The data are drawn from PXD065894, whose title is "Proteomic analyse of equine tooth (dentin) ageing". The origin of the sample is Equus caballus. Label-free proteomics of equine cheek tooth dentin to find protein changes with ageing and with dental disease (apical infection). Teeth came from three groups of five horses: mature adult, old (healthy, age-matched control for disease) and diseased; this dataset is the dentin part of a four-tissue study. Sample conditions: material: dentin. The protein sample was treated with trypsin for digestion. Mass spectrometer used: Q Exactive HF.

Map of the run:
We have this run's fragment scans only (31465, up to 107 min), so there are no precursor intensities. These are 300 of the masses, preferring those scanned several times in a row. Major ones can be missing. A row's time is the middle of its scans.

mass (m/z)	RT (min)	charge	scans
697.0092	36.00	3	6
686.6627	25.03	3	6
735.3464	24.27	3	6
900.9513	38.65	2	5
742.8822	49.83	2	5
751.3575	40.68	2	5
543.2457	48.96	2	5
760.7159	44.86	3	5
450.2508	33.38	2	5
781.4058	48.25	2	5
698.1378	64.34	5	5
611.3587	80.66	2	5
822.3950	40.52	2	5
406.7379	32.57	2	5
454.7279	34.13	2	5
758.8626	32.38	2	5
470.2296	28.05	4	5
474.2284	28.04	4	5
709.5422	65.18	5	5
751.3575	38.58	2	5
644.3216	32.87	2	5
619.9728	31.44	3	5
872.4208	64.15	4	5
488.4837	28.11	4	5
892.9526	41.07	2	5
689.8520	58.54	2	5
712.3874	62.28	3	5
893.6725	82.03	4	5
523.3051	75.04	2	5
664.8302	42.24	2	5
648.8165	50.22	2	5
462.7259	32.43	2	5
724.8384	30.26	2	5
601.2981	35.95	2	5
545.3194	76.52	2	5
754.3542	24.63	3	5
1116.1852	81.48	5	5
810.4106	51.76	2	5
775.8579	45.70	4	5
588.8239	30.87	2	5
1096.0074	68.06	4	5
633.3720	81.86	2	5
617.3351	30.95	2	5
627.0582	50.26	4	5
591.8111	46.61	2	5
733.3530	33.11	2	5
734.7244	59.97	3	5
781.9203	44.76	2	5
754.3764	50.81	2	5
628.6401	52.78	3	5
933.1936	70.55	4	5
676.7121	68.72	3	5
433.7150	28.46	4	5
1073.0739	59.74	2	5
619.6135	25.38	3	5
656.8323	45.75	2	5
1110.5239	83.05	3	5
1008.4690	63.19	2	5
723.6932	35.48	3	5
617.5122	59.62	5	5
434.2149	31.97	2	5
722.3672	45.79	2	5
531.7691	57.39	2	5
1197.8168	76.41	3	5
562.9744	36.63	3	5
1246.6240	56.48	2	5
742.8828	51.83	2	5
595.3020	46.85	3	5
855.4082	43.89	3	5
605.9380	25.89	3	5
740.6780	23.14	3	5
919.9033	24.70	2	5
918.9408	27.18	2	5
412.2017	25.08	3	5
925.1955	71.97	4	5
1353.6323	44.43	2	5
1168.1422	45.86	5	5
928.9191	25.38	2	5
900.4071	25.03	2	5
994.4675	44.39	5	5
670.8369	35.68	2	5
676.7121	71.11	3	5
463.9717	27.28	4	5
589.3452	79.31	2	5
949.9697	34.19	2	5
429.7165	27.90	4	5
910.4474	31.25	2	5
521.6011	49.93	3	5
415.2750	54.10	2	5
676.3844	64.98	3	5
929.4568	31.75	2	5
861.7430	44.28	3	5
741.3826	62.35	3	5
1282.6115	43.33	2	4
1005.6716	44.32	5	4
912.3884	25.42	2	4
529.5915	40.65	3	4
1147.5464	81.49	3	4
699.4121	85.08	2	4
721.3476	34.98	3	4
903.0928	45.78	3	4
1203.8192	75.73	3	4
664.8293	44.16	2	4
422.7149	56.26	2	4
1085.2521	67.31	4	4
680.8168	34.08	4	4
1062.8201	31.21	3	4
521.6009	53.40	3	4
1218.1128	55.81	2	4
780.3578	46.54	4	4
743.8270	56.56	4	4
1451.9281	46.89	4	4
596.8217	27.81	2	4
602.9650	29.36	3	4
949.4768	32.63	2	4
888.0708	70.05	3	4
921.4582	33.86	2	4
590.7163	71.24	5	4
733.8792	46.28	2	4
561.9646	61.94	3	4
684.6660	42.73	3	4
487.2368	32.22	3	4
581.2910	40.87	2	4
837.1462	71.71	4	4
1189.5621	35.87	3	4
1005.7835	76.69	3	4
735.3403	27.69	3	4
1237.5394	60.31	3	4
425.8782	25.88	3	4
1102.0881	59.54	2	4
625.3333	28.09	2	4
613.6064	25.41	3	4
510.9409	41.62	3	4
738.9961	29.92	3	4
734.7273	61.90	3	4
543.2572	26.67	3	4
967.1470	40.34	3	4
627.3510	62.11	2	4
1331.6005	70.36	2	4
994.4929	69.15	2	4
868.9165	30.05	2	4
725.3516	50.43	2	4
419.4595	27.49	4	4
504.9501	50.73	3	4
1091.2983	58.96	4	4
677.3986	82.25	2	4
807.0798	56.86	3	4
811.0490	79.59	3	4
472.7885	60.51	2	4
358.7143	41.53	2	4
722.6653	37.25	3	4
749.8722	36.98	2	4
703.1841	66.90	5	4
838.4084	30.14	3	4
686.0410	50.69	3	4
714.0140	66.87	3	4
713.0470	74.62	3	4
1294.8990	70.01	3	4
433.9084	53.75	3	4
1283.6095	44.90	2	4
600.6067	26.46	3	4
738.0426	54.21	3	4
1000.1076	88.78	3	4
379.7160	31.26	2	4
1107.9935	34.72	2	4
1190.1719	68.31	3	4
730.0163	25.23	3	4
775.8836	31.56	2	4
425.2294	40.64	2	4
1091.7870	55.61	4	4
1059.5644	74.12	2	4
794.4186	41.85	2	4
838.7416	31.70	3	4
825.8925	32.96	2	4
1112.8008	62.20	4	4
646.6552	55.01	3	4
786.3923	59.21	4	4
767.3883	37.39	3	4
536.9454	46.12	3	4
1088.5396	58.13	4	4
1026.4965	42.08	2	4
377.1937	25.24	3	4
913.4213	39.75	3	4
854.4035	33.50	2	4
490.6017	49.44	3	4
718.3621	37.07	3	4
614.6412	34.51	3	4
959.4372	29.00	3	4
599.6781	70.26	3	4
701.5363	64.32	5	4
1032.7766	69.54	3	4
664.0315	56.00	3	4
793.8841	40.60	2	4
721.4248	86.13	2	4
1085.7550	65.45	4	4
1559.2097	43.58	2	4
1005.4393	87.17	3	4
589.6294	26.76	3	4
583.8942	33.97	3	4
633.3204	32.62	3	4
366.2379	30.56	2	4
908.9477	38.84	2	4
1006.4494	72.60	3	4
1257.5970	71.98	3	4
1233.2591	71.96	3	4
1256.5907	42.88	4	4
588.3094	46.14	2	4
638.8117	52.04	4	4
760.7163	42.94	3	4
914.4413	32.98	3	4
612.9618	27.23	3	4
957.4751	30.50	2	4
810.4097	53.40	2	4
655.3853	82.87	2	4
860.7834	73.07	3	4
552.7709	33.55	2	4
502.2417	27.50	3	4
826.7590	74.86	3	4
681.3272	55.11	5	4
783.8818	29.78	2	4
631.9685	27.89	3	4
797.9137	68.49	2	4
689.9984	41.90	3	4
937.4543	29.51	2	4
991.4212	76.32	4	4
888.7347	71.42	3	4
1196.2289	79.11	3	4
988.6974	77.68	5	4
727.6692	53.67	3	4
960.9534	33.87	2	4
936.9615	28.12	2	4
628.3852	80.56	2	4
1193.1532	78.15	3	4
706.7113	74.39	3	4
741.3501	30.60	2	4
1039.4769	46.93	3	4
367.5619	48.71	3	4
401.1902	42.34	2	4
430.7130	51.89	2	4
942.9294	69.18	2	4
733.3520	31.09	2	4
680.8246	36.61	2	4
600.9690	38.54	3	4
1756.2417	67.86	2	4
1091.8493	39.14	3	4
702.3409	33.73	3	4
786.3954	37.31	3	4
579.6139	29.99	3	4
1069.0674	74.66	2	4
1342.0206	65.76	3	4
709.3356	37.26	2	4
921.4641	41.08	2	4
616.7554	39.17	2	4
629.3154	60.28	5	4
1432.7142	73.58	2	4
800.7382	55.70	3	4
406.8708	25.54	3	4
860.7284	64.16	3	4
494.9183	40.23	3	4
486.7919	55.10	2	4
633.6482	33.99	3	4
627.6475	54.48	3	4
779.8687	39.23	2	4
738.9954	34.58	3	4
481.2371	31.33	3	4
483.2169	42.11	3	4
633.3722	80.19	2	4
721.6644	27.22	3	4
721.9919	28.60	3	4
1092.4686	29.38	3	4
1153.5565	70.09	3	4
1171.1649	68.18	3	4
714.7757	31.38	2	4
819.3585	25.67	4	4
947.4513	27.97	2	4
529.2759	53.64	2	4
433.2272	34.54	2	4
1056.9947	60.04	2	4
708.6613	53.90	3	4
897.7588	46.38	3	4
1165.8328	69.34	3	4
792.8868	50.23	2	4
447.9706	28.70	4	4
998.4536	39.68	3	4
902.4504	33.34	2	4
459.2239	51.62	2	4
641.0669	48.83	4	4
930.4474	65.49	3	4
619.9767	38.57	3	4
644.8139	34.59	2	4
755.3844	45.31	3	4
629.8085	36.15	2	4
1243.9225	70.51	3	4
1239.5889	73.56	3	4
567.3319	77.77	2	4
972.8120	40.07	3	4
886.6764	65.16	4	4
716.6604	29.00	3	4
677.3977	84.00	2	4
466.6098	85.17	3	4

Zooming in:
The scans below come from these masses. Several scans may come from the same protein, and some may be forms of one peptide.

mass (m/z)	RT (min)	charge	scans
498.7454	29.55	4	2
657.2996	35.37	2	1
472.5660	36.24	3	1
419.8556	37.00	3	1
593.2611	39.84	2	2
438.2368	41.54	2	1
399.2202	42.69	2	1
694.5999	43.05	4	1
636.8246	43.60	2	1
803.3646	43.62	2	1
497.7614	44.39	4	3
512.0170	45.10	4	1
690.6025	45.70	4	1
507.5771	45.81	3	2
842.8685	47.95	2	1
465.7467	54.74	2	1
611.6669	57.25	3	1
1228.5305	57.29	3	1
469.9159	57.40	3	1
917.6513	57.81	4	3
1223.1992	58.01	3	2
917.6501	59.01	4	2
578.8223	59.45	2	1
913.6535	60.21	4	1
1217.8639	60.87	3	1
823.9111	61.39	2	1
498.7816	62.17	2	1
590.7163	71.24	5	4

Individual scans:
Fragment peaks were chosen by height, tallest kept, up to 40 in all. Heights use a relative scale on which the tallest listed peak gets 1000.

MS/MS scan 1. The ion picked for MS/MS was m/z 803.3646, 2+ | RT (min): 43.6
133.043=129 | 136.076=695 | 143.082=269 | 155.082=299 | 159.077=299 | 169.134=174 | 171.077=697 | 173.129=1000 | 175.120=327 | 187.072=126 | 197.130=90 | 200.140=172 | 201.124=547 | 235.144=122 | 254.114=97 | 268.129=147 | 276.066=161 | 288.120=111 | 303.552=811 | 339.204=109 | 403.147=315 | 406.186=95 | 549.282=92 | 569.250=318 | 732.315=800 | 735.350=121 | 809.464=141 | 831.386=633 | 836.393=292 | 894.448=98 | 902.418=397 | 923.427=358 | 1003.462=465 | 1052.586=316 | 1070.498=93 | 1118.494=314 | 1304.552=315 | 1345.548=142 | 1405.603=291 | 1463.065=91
Annotated peaks:
- y1, 175.120
- y3, 406.186
- y4, 569.250
- y5, 732.315
- y6, 831.386
- y7, 902.418
- y8, 1003.462
- y9, 1118.494
- y11, 1304.552
- y12, 1405.603
- b2, 201.124
- a2, 173.129
- internal TG, 159.077
- internal GE, 187.072
- internal TGE, 288.120
- internal TGED, 403.147
- imm C(cam), 133.043
- imm Y, 136.076
Top hit: SLTGEDTAVYYC(+57.02)AR (firm)

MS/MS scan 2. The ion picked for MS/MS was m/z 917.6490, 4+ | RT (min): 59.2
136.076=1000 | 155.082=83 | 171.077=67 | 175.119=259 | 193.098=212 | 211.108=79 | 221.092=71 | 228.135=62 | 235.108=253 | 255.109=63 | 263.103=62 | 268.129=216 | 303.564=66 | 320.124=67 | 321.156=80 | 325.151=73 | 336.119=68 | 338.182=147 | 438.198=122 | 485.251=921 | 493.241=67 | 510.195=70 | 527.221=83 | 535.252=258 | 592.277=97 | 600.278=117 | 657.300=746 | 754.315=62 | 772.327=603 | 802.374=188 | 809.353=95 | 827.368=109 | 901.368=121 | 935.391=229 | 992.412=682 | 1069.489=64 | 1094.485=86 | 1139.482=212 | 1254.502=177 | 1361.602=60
Annotated peaks: none
Top hit: no reliable match

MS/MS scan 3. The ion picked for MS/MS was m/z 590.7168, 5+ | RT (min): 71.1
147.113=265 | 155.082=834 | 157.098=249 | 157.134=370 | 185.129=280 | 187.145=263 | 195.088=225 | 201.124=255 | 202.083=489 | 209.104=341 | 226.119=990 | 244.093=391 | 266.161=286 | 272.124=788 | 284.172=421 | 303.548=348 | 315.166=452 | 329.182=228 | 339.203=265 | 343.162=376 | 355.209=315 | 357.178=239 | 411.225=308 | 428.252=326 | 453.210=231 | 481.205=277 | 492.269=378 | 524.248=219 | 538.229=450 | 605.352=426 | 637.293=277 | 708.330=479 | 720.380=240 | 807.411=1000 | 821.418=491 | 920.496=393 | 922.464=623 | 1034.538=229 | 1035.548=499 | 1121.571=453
Annotated peaks:
- y1, 147.113
- y2, 284.172
- y3, 355.209
- y4, 492.269
- y5, 605.352
- y6, 720.380
- y7, 807.411
- y8, 920.496
- y9, 1034.538
- y10, 1121.571
- b2, 157.098
- b3, 272.124
- b4, 343.162
- y2-H2O, 266.161
- a4, 315.166
- internal PGA, 226.119
- internal GDA, 244.093
- internal GALS, 329.182
- internal LPGA, 339.203
- internal GDAL, 357.178
- internal LSNL, 428.252
- internal SDLH, 453.210
- internal HLDD, 481.205
Top hit: VGDALTLAVGHLDDLPGALSNLSDLHAHK (good)

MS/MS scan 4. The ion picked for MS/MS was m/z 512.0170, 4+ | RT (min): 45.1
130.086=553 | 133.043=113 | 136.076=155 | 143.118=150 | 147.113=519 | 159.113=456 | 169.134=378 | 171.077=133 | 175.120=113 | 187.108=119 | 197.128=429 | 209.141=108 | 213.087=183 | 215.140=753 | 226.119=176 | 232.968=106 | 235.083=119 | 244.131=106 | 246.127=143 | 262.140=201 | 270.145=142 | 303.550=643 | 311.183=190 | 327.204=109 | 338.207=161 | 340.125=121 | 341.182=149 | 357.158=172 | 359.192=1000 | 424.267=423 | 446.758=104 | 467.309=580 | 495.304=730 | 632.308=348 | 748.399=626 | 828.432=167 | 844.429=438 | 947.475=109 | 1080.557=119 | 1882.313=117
Annotated peaks:
- y1, 147.113
- y2, 262.140
- y3, 359.192
- y5, 632.308
- y7, 828.432
- b2, 311.183
- b3, 424.267
- b4, 495.304
- b7, 844.429
- b9, 1080.557
- y1-NH3, 130.086
- y2-H2O, 244.131
- y3-H2O, 341.182
- y8-H2O, 947.475
- a4, 467.309
- internal PV-CO, 169.134
- internal PV, 197.128
- internal PD, 213.087
- internal SDH, 340.125
- internal PVC(+57.02), 357.158
- imm C(cam), 133.043
Top hit: (+57.02)-RPIAFSDHVHPVC(+57.02)LPDK (fair)

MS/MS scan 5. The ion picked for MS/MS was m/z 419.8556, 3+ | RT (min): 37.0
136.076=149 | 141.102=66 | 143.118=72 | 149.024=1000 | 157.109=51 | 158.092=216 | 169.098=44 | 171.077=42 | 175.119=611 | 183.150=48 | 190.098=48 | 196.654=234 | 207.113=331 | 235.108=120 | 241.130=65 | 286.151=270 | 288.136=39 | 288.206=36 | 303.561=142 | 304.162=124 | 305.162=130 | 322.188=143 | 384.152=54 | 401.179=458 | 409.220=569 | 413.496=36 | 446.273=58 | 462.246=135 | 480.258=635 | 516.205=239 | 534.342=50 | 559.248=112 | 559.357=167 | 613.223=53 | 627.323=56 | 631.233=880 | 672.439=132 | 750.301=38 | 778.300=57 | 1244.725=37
Annotated peaks:
- y1, 175.119
- y2, 322.188
- y3, 409.220
- y4, 480.258
- y5, 627.323
- b2, 286.151
- b3, 401.179
- b4, 516.205
- b5, 631.233
- b6, 778.300
- y1-H2O, 157.109
- y1-NH3, 158.092
- y2-NH3, 305.162
- y4-H2O, 462.246
- b3-NH3, 384.152
- b5-H2O, 613.223
- a6, 750.301
- internal SF-CO, 207.113
- internal SF, 235.108
Top hit: REN(+0.98)DDFASFR (firm)

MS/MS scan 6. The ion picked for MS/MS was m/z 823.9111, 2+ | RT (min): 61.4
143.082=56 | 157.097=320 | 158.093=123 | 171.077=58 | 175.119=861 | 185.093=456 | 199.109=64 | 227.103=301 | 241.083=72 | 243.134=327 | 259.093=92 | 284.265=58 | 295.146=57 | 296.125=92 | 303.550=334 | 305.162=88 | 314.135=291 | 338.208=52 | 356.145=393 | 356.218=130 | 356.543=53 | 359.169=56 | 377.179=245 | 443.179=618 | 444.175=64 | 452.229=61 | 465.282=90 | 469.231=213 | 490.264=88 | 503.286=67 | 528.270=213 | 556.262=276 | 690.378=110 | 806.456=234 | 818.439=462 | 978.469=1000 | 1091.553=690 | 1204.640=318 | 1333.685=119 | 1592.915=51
Annotated peaks:
- y1, 175.119
- y3, 377.179
- y4, 490.264
- y6, 690.378
- y8, 818.439
- y9, 978.469
- y10, 1091.553
- y11, 1204.640
- y12, 1333.685
- b2, 185.093
- b3, 314.135
- b4, 443.179
- b5, 556.262
- y1-NH3, 158.093
- y3-H2O, 359.169
- b3-H2O, 296.125
- a2, 157.097
- a5, 528.270
- internal PQ(+0.98)-CO, 199.109
- internal PQ(+0.98), 227.103
- internal Q(+0.98)E-H2O, 241.083
- internal EL, 243.134
- internal Q(+0.98)E, 259.093
- internal ELL-H2O, 338.208
- internal PQ(+0.98)E, 356.145
- internal ELL, 356.218
- internal PQ(+0.98)EL, 469.231
Top hit: SPQ(+0.98)ELLC(+57.02)GASLISDR (firm)

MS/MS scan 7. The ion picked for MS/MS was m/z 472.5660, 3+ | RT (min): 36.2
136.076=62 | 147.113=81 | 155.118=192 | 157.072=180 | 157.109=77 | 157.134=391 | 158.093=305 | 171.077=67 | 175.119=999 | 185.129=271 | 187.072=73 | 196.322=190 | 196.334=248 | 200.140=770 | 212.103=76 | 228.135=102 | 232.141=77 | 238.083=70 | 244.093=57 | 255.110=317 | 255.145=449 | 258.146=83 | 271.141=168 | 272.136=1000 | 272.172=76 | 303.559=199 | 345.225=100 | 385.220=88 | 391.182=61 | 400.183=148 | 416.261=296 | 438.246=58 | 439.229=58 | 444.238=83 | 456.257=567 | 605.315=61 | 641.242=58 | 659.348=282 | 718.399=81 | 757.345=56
Annotated peaks:
- y1, 175.119
- y2, 232.141
- y3, 345.225
- y4, 416.261
- y7, 659.348
- y9++, 444.238
- b2, 271.141
- b3, 400.183
- b6, 757.345
- y1-H2O, 157.109
- y1-NH3, 158.093
- b5-NH3, 641.242
- internal GGE, 244.093
Top hit: (+57.02)-VNEEEVGGEALGR (fair)

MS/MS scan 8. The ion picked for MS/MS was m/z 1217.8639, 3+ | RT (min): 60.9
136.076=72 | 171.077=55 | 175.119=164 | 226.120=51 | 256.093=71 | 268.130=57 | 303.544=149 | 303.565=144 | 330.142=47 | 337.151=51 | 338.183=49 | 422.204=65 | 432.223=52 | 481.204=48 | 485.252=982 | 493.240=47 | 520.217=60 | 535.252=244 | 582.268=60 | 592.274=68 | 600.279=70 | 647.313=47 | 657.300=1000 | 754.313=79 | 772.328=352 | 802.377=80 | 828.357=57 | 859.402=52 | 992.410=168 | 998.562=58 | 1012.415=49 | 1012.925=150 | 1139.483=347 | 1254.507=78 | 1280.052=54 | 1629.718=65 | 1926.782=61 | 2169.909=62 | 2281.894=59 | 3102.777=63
Annotated peaks: none
Top hit: no peptide assigned

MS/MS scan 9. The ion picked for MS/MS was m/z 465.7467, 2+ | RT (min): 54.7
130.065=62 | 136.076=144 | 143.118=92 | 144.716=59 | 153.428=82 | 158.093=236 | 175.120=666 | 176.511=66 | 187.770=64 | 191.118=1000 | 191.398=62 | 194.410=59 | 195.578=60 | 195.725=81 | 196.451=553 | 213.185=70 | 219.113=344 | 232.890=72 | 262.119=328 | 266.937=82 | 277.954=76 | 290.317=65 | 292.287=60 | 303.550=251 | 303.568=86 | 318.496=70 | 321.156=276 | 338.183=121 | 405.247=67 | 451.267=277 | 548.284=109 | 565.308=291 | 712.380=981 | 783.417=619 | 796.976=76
Annotated peaks:
- y1, 175.120
- y2, 338.183
- y3, 451.267
- y4, 565.308
- y5, 712.380
- y6, 783.417
- b2, 219.113
- y1-NH3, 158.093
- y2-NH3, 321.156
- y4-NH3, 548.284
- a2, 191.118
- internal FN, 262.119
- imm Y, 136.076
Top hit: FAFNLYR (firm)

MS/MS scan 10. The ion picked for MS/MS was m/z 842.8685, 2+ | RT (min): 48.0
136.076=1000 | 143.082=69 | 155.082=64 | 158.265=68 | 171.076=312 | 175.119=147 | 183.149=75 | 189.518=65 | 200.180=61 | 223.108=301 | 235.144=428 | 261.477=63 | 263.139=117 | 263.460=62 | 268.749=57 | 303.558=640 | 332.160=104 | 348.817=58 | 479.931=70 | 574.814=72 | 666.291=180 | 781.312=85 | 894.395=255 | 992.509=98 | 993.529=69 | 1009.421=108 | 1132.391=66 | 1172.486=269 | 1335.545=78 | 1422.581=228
Annotated peaks:
- y1, 175.119
- y5, 666.291
- y6, 781.312
- y7, 894.395
- y8, 1009.421
- y9, 1172.486
- y10, 1335.545
- y11, 1422.581
- b2, 263.139
- b3-H2O, 332.160
- a2, 235.144
- imm Y, 136.076
Top hit: VYSYYN(+0.98)LDETC(+57.02)TR (firm)

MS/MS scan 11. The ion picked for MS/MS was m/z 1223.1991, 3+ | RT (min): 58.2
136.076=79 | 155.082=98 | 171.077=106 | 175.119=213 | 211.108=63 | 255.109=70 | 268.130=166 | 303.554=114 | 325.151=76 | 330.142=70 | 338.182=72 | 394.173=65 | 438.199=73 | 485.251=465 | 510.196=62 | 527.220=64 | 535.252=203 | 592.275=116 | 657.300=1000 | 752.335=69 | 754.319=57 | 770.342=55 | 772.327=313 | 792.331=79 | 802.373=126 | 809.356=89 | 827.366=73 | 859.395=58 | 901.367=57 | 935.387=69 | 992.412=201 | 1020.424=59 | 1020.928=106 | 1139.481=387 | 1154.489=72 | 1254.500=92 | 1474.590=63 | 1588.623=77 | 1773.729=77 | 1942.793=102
Annotated peaks: none
Top hit: unidentified

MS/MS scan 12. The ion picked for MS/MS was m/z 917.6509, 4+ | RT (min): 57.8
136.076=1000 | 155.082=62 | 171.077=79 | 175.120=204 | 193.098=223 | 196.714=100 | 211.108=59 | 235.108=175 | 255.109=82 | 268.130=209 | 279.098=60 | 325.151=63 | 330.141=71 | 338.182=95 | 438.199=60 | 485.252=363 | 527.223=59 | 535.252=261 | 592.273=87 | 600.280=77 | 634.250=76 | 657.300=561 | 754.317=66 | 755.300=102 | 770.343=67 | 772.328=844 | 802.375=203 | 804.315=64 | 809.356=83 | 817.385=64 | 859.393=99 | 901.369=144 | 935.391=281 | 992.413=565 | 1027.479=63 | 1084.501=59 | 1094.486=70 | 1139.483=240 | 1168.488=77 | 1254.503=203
Annotated peaks:
- y1, 175.120
- y2, 338.182
- y3, 485.252
- y4, 600.280
- y5, 657.300
- y6, 772.328
- y7, 935.391
- y8, 992.413
- y9, 1139.483
- y10, 1254.503
- b4, 330.141
- b9, 770.343
- b13, 1094.486
- y6-H2O, 754.317
- y6-NH3, 755.300
- b3-H2O, 255.109
- b6-H2O, 527.223
- b10-H2O, 809.356
- internal GP, 155.082
- internal P(+15.99)G, 171.077
- internal PP(+15.99), 211.108
- internal GPP(+15.99), 268.130
- internal YD, 279.098
- internal GPP(+15.99)G, 325.151
- internal P(+15.99)GP(+15.99)PG, 438.199
- internal PP(+15.99)GP(+15.99)PG, 535.252
- imm Y, 136.076
Top hit: GSQGSQGPAGPP(+15.99)GP(+15.99)PGPP(+15.99)GP(+15.99)PGPSGGGYDFGYDGDFYR (speculative); GSQGSQGPAGP(+15.99)PGP(+15.99)P(+15.99)GPP(+15.99)GPPGPSGGGYDFGYDGDFYR (speculative); GSQGSQGPAGP(+15.99)PGP(+15.99)PGPP(+15.99)GPP(+15.99)GPSGGGYDFGYDGDFYR (speculative); GSQGSQGPAGP(+15.99)PGPP(+15.99)GPP(+15.99)GP(+15.99)PGPSGGGYDFGYDGDFYR (speculative)

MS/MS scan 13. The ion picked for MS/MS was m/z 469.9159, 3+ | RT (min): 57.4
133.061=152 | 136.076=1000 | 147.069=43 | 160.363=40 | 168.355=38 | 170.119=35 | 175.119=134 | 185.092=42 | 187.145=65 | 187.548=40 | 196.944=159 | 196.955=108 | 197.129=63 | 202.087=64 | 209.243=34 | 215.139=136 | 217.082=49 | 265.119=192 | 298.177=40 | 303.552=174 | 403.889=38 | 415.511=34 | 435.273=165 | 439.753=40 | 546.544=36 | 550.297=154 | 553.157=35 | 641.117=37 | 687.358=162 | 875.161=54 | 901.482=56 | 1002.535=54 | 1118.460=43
Annotated peaks:
- y1, 175.119
- y3, 435.273
- y4, 550.297
- y5, 687.358
- y7, 901.482
- y8, 1002.535
- a2, 265.119
- internal IT-CO, 187.145
- internal IT-H2O, 197.129
- internal IT, 215.139
- imm Y, 136.076
Top hit: YEITTIHN(+0.98)LFR (firm)

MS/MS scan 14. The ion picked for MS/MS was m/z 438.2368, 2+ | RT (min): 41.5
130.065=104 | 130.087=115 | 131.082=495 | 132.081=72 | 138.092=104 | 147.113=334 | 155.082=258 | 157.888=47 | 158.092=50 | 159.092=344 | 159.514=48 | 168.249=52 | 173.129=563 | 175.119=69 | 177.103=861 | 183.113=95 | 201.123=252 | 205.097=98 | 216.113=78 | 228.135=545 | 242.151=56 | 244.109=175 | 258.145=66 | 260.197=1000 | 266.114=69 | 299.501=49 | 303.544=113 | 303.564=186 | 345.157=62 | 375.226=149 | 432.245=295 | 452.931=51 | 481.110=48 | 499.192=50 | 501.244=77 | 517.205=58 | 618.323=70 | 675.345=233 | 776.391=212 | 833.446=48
Annotated peaks:
- y1, 147.113
- y2, 260.197
- y3, 375.226
- y6, 776.391
- b2, 228.135
- b4, 501.244
- y1-NH3, 130.087
- internal QLC(+57.02)D, 517.205
Top hit: VQLC(+57.02)DLK (tentative)

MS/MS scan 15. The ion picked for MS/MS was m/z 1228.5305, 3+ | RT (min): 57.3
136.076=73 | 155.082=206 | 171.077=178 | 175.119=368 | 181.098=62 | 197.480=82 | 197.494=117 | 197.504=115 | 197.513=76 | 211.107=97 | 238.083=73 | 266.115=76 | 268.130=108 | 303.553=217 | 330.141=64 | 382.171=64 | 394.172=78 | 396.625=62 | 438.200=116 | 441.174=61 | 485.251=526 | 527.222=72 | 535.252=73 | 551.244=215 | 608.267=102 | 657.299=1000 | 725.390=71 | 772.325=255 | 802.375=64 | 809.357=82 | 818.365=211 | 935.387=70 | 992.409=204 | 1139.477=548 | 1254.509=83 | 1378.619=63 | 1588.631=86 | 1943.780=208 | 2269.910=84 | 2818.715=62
Annotated peaks:
- y1, 175.119
- y3, 485.251
- y5, 657.299
- y6, 772.325
- y7, 935.387
- y8, 992.409
- y9, 1139.477
- y10, 1254.509
- y14, 1588.631
- b4, 330.141
- b6-H2O, 527.222
- b10-H2O, 809.357
- internal GP, 155.082
- internal GP(+15.99), 171.077
- internal PP(+15.99), 211.107
- internal P(+15.99)GP, 268.130
- internal P(+15.99)GPP(+15.99)G, 438.200
- internal P(+15.99)GPP(+15.99)GP, 535.252
- internal P(+15.99)GP(+15.99)P(+15.99)GP, 551.244
- imm Y, 136.076
Top hit: GSQGSQGPAGP(+15.99)P(+15.99)GP(+15.99)P(+15.99)GPP(+15.99)GPPGPSGGGYDFGYDGDFYR (speculative); GSQGSQGPAGP(+15.99)P(+15.99)GP(+15.99)P(+15.99)GPPGPP(+15.99)GPSGGGYDFGYDGDFYR (speculative)

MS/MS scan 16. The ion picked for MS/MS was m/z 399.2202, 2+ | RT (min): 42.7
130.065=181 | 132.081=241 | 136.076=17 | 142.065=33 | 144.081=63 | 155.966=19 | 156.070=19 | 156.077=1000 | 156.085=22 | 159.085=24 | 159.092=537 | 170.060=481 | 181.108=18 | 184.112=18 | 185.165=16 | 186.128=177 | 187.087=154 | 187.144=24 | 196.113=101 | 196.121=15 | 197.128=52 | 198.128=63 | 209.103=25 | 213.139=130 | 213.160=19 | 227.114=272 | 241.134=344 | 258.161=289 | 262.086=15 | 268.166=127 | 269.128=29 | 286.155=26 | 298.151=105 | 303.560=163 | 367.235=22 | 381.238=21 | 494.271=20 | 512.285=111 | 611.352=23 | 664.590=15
Annotated peaks:
- y1, 156.077
- y2, 227.114
- y3, 298.151
- y5, 512.285
- y6, 611.352
- b2, 286.155
- y2-H2O, 209.103
- y5-H2O, 494.271
- a2, 258.161
- internal VL-CO, 185.165
- internal VL, 213.160
- imm W, 159.092
Top hit: WVLTAAH (firm)

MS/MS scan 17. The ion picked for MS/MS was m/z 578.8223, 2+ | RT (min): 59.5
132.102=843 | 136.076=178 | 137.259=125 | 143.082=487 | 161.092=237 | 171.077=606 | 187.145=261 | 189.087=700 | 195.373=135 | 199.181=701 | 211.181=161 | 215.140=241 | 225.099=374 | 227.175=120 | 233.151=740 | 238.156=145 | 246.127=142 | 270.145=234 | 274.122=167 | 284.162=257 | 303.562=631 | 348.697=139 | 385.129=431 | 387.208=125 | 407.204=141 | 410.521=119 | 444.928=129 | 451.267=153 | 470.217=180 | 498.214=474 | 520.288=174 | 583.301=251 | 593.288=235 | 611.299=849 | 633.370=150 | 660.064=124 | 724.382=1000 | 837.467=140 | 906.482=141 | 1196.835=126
Annotated peaks:
- y1, 132.102
- y2, 233.151
- b2, 227.175
- b4, 451.267
- b5, 611.299
- b6, 724.382
- b7, 837.467
- y2-H2O, 215.140
- b5-H2O, 593.288
- b8-H2O, 906.482
- a2, 199.181
- a5, 583.301
- internal ST-CO, 161.092
- internal ST-H2O, 171.077
- internal ST, 189.087
- internal SH, 225.099
- internal C(+57.02)L-CO, 246.127
- internal C(+57.02)L, 274.122
- internal SHC(+57.02), 385.129
- internal C(+57.02)LL, 387.208
- internal LSHC(+57.02), 498.214
Top hit: LLSHC(+57.02)LLSTL (firm)

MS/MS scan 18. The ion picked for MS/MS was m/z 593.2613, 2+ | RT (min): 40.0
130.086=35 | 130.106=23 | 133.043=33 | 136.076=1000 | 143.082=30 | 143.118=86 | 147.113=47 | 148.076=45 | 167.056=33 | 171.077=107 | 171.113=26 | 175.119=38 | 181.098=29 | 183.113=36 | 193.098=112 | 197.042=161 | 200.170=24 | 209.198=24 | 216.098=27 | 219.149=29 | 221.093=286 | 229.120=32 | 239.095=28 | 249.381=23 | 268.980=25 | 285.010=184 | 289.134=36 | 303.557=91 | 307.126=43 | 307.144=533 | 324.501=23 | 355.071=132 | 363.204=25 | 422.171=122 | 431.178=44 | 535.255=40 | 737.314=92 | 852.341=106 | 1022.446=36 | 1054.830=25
Annotated peaks:
- y1, 147.113
- y2, 307.144
- y3, 422.171
- y4, 535.255
- y6, 737.314
- y7, 852.341
- y9, 1022.446
- b2, 221.093
- y1-NH3, 130.086
- y2-H2O, 289.134
- a2, 193.098
- internal GL-CO, 143.118
- internal GL, 171.113
- internal LD, 229.120
- internal LDSD, 431.178
- imm C(cam), 133.043
- imm Y, 136.076
Top hit: YGLDSDLN(+0.98)C(+57.02)K (firm)

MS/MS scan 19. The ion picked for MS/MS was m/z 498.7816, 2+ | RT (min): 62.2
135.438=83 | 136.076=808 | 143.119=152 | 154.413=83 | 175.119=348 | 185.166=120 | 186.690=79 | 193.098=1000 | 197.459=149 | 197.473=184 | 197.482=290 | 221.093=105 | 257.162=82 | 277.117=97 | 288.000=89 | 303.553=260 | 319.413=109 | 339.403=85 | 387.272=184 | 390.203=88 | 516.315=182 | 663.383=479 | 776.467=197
Annotated peaks:
- y1, 175.119
- y3, 387.272
- y4, 516.315
- y5, 663.383
- y6, 776.467
- b2, 221.093
- y2-NH3, 257.162
- a2, 193.098
- internal FE, 277.117
- internal LFE, 390.203
- imm Y, 136.076
Top hit: GYLFELVR (firm)

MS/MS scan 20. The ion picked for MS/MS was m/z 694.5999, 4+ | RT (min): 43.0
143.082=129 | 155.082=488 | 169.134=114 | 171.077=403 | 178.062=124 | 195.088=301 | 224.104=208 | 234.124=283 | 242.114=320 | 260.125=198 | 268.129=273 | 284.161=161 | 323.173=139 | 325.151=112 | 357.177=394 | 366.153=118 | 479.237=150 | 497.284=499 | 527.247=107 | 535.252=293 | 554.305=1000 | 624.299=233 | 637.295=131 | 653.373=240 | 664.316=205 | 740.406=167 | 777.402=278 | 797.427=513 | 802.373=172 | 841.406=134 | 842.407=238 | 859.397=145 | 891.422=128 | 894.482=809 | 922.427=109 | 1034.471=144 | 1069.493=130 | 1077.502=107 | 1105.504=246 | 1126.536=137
Annotated peaks: none
Top hit: unidentified

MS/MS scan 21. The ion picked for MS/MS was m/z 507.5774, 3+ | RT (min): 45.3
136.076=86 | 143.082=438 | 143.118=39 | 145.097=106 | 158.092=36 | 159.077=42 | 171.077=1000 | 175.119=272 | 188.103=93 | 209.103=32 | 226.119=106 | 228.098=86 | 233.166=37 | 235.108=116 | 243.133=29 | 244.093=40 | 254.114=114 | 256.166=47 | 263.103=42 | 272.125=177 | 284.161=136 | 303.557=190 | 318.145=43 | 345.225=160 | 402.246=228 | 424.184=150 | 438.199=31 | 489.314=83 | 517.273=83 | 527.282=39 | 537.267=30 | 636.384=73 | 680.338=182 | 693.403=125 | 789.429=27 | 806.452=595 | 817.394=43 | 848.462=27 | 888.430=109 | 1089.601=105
Annotated peaks:
- y1, 175.119
- y3, 402.246
- y4, 517.273
- y5, 680.338
- y6, 817.394
- y7, 888.430
- b3, 244.093
- y1-NH3, 158.092
- imm Y, 136.076
Top hit: AGDFLEAHYN(+0.98)NLR (firm)

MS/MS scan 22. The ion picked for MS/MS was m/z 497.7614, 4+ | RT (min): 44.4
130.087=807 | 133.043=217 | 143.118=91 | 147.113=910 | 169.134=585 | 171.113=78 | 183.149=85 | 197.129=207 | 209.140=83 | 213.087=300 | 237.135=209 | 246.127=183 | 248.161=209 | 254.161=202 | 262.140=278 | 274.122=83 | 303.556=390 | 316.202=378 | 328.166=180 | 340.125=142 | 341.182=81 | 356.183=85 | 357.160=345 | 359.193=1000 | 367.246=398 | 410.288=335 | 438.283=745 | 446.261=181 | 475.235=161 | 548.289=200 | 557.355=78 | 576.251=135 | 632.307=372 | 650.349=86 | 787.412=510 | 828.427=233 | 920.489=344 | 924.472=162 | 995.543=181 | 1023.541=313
Annotated peaks:
- y1, 147.113
- y2, 262.140
- y3, 359.193
- y5, 632.307
- y7, 828.427
- b2, 254.161
- b3, 367.246
- b4, 438.283
- b7, 787.412
- b8, 924.472
- b9, 1023.541
- y1-NH3, 130.087
- y3-H2O, 341.182
- b2-NH3, 237.135
- a4, 410.288
- a9, 995.543
- internal PV-CO, 169.134
- internal PV, 197.129
- internal PD, 213.087
- internal C(+57.02)L-CO, 246.127
- internal C(+57.02)L, 274.122
- internal SDH, 340.125
- internal PVC(+57.02), 357.160
- imm C(cam), 133.043
Top hit: RPIAFSDHVHPVC(+57.02)LPDK (firm)

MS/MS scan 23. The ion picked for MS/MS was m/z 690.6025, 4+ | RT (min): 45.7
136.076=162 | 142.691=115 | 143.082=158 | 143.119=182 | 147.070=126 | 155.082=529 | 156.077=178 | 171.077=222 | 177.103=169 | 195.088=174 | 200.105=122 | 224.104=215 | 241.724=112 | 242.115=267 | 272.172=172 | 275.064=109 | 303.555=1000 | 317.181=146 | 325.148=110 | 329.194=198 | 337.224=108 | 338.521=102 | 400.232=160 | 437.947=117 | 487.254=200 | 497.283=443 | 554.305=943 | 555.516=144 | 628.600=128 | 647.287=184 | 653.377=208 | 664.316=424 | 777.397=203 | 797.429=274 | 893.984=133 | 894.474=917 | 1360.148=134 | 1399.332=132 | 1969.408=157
Annotated peaks:
- y2, 272.172
- y3, 329.194
- y4, 400.232
- y5, 497.283
- y6, 554.305
- y7, 653.377
- y9, 797.429
- y10, 894.474
- b2, 195.088
- b7, 664.316
- b8, 777.397
- b7-NH3, 647.287
- internal PG, 155.082
- internal PGS-H2O, 224.104
- internal PGS, 242.115
Top hit: GHNGLQGLPGLAGQHGDQGAPGSVGPAGPR (good)

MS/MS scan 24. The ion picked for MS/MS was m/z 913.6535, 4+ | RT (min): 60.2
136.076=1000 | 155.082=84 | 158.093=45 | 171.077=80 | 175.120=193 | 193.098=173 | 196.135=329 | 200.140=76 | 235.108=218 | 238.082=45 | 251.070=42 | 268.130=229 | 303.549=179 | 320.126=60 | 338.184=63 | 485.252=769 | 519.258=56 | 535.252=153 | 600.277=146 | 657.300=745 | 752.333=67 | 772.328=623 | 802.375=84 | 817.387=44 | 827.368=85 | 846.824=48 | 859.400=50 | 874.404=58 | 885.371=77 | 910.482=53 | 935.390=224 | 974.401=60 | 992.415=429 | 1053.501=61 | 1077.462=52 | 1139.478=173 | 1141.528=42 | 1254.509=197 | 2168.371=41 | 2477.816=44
Annotated peaks:
- y1, 175.120
- y2, 338.184
- y3, 485.252
- y4, 600.277
- y5, 657.300
- y6, 772.328
- y7, 935.390
- y8, 992.415
- y9, 1139.478
- y10, 1254.509
- b10, 827.368
- y1-NH3, 158.093
- y8-H2O, 974.401
- b9-H2O, 752.333
- b13-NH3, 1077.462
- internal GP, 155.082
- internal P(+15.99)G, 171.077
- internal GPP(+15.99), 268.130
- internal DFG, 320.126
- internal PP(+15.99)GPPG, 519.258
- internal PP(+15.99)GPP(+15.99)G, 535.252
- imm Y, 136.076
Top hit: GSQGSQGPAGPP(+15.99)GPP(+15.99)GPP(+15.99)GPPGPSGGGYDFGYDGDFYR (speculative); GSQGSQGPAGPP(+15.99)GPP(+15.99)GPPGPP(+15.99)GPSGGGYDFGYDGDFYR (speculative); GSQGSQGPAGPP(+15.99)GPPGPP(+15.99)GPP(+15.99)GPSGGGYDFGYDGDFYR (speculative)

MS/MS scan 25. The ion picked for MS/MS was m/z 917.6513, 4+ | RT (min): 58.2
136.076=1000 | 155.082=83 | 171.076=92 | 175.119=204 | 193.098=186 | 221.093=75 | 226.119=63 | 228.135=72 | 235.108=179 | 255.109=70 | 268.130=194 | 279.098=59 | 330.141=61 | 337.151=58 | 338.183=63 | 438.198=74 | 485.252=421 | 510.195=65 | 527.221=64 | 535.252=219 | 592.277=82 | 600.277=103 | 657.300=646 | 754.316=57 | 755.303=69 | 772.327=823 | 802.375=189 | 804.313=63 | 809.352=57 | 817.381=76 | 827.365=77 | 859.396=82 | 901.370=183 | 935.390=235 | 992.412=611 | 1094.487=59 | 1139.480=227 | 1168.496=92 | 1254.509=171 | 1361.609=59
Annotated peaks:
- y1, 175.119
- y2, 338.183
- y3, 485.252
- y4, 600.277
- y5, 657.300
- y6, 772.327
- y7, 935.390
- y8, 992.412
- y9, 1139.480
- y10, 1254.509
- b4, 330.141
- b10, 827.365
- b13, 1094.487
- b16, 1361.609
- y6-H2O, 754.316
- y6-NH3, 755.303
- b3-H2O, 255.109
- b6-H2O, 527.221
- b10-H2O, 809.352
- internal GP, 155.082
- internal P(+15.99)G, 171.076
- internal GY-CO, 193.098
- internal GY, 221.093
- internal GPA, 226.119
- internal GPP(+15.99), 268.130
- internal YD, 279.098
- internal P(+15.99)GP(+15.99)PG, 438.198
- internal PP(+15.99)GP(+15.99)PG, 535.252
- imm Y, 136.076
Top hit: GSQGSQGPAGPP(+15.99)GP(+15.99)PGP(+15.99)P(+15.99)GPPGPSGGGYDFGYDGDFYR (speculative); GSQGSQGPAGP(+15.99)PGP(+15.99)PGPP(+15.99)GPP(+15.99)GPSGGGYDFGYDGDFYR (speculative); GSQGSQGPAGP(+15.99)PGPP(+15.99)GP(+15.99)P(+15.99)GPPGPSGGGYDFGYDGDFYR (speculative)

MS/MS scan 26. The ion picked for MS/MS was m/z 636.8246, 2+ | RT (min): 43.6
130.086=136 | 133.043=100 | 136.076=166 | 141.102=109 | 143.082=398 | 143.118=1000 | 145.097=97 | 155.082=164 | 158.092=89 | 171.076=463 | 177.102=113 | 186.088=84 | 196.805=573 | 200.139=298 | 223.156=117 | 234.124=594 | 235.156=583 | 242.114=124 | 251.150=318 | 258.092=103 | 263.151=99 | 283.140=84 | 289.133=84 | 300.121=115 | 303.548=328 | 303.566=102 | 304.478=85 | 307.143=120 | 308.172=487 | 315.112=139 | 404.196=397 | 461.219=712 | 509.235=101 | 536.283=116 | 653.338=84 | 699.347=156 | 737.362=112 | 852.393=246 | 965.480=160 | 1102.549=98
Annotated peaks:
- y2, 307.143
- y3, 404.196
- y4, 461.219
- y6, 737.362
- y7, 852.393
- y8, 965.480
- b2, 308.172
- b4, 536.283
- b5, 699.347
- y1-NH3, 130.086
- y2-H2O, 289.133
- a1, 143.118
- internal GP, 155.082
- internal HL-CO, 223.156
- internal HL, 251.150
- internal PC(+57.02), 258.092
- internal GPC(+57.02), 315.112
- imm C(cam), 133.043
- imm Y, 136.076
Top hit: (+57.02)-LHLDYIGPC(+57.02)K (fair); LH(+57.02)LDYIGPC(+57.02)K (speculative)

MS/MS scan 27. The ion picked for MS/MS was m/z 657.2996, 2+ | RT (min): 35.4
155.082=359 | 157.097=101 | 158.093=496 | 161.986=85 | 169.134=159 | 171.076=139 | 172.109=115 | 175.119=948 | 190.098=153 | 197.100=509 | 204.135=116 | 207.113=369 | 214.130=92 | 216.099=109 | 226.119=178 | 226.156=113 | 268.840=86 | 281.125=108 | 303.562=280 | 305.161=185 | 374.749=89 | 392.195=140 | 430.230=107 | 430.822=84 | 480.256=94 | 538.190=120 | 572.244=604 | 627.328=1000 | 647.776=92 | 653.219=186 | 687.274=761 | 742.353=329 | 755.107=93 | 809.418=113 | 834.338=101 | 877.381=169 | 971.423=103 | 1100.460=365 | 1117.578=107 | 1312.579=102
Compared with scan 5, this peptide measures about 56.04 Da heavier. The peaks in common include scan 5's y1, y4 and y5. Shifted by that mass: scan 5's b4 to 572.244, b5 to 687.274, b6 to 834.338.
Annotated peaks:
- y1, 175.119
- y4, 480.256
- y5, 627.328
- y6, 742.353
- y8, 971.423
- y9, 1100.460
- b1, 214.130
- b4, 572.244
- b5, 687.274
- b6, 834.338
- y1-NH3, 158.093
- y2-NH3, 305.161
- y3-NH3, 392.195
Top hit: (+57.02)-RENDDFASFR (good)

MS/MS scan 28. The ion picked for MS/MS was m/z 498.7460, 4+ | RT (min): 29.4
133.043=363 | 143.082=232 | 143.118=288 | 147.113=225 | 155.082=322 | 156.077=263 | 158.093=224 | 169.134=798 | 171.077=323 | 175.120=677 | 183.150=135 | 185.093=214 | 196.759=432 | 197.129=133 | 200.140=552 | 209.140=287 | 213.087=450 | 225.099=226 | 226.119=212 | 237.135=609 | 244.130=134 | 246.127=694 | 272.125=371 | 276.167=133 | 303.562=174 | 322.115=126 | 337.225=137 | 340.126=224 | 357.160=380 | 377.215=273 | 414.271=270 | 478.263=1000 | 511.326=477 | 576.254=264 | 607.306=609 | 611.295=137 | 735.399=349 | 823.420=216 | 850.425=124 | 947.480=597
Annotated peaks:
- y1, 175.120
- y2, 276.167
- y3, 377.215
- y4, 478.263
- y5, 607.306
- y6, 735.399
- y7, 850.425
- y8, 947.480
- b3, 340.126
- b5, 576.254
- y1-NH3, 158.093
- b3-H2O, 322.115
- internal PVC(+57.02), 357.160
- imm C(cam), 133.043
Top hit: SDHVHPVC(+57.02)LPDKETTTR (firm)

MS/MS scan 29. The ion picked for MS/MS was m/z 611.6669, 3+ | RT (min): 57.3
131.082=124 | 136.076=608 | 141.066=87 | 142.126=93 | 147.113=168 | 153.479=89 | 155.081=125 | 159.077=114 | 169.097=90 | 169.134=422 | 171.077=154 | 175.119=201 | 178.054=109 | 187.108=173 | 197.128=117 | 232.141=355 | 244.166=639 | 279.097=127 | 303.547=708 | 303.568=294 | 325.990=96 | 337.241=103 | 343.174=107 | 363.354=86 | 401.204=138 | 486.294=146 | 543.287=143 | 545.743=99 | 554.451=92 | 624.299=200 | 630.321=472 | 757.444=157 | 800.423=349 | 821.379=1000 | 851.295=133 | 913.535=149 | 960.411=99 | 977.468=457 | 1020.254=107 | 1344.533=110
Annotated peaks:
- y1, 147.113
- y2, 244.166
- y4, 486.294
- y7, 757.444
- y9, 913.535
- b3, 343.174
- b5, 543.287
- b7, 821.379
- b9, 977.468
- internal SALE, 401.204
- imm Y, 136.076
Top hit: RADLSYDVGVSALEIPK (firm)

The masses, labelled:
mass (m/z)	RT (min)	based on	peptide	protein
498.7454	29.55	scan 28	SDHVHPVC(+57.02)LPDKETTTR	Prothrombin (F7BFJ1)
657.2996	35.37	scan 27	(+57.02)-RENDDFASFR	hrg
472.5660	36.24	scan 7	(+57.02)-VNEEEVGGEALGR (uncertain)	HBB (or a close relative), if the peptide is right
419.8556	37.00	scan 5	REN(+0.98)DDFASFR	hrg
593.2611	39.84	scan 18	YGLDSDLN(+0.98)C(+57.02)K	SERPINF1
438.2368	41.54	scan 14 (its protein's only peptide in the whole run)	VQLC(+57.02)DLK (only a guess)	ERCC8, if the peptide is right (rests on one peptide)
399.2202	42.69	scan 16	WVLTAAH	Prothrombin (F7BFJ1) (or a close relative)
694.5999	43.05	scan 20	not assigned	-
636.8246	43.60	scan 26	(+57.02)-LHLDYIGPC(+57.02)K (uncertain)	SPARC, if the peptide is right
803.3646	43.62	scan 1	SLTGEDTAVYYC(+57.02)AR	IGHM
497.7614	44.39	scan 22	RPIAFSDHVHPVC(+57.02)LPDK	Prothrombin (F7BFJ1)
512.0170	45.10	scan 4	(+57.02)-RPIAFSDHVHPVC(+57.02)LPDK (uncertain)	Prothrombin (F7BFJ1), if the peptide is right
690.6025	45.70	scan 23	GHNGLQGLPGLAGQHGDQGAPGSVGPAGPR	COL1A2
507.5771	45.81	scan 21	AGDFLEAHYN(+0.98)NLR	Complement C3 (A0A9L0RG95)
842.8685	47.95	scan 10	VYSYYN(+0.98)LDETC(+57.02)TR	Complement C3 (A0A9L0RG95)
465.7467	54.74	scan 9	FAFNLYR	SERPIND1
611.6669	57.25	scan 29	RADLSYDVGVSALEIPK	hrg
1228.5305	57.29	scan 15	GSQGSQGPAGP(+15.99)P(+15.99)GP(+15.99)P(+15.99)GPP(+15.99)GPPGPSGGGYDFGYDGDFYR (only a guess)	COL1A2, if the peptide is right
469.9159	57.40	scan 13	YEITTIHN(+0.98)LFR	SERPIND1
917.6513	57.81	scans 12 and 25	GSQGSQGPAGPP(+15.99)GP(+15.99)PGP(+15.99)P(+15.99)GPPGPSGGGYDFGYDGDFYR (only a guess)	COL1A2, if the peptide is right
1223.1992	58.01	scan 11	not assigned	-
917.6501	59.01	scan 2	not assigned	-
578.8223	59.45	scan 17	LLSHC(+57.02)LLSTL	HBA (or a close relative)
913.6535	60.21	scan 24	GSQGSQGPAGPP(+15.99)GPP(+15.99)GPP(+15.99)GPPGPSGGGYDFGYDGDFYR (only a guess)	COL1A2, if the peptide is right
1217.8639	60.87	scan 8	not assigned	-
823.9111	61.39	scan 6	SPQ(+0.98)ELLC(+57.02)GASLISDR	Prothrombin (F7BFJ1)
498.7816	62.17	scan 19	GYLFELVR	hrg
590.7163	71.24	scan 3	VGDALTLAVGHLDDLPGALSNLSDLHAHK	HBA (or a close relative)

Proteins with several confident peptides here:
- Scans 3 and 17: 2 peptides of Hemoglobin subunit alpha (HBA, P01958). These scans cover residues 63-91 and 101-110 of its 142 residues.
- Scans 5, 19, 27 and 29: 3 peptides of Histidine-rich glycoprotein (hrg, A0A915VF08). These scans cover residues 48-55, 170-179 and 222-238 of its 509 residues.
- Scans 6, 16, 22 and 28: 4 peptides of Prothrombin (F2, F7BFJ1). These scans cover residues 385-406 and 470-491 of its 622 residues. 1 of the peptides could also come from a close relative. Scan 4 may belong here too.
- Scans 9 and 13: 2 peptides of Serpin family D member 1 (SERPIND1, F7BM31). These scans cover residues 130-136 and 190-200 of its 496 residues.
- Scans 10 and 21: 2 peptides of Complement C3 (C3, A0A9L0RG95). These scans cover residues 1245-1257 and 1552-1564 of its 1736 residues.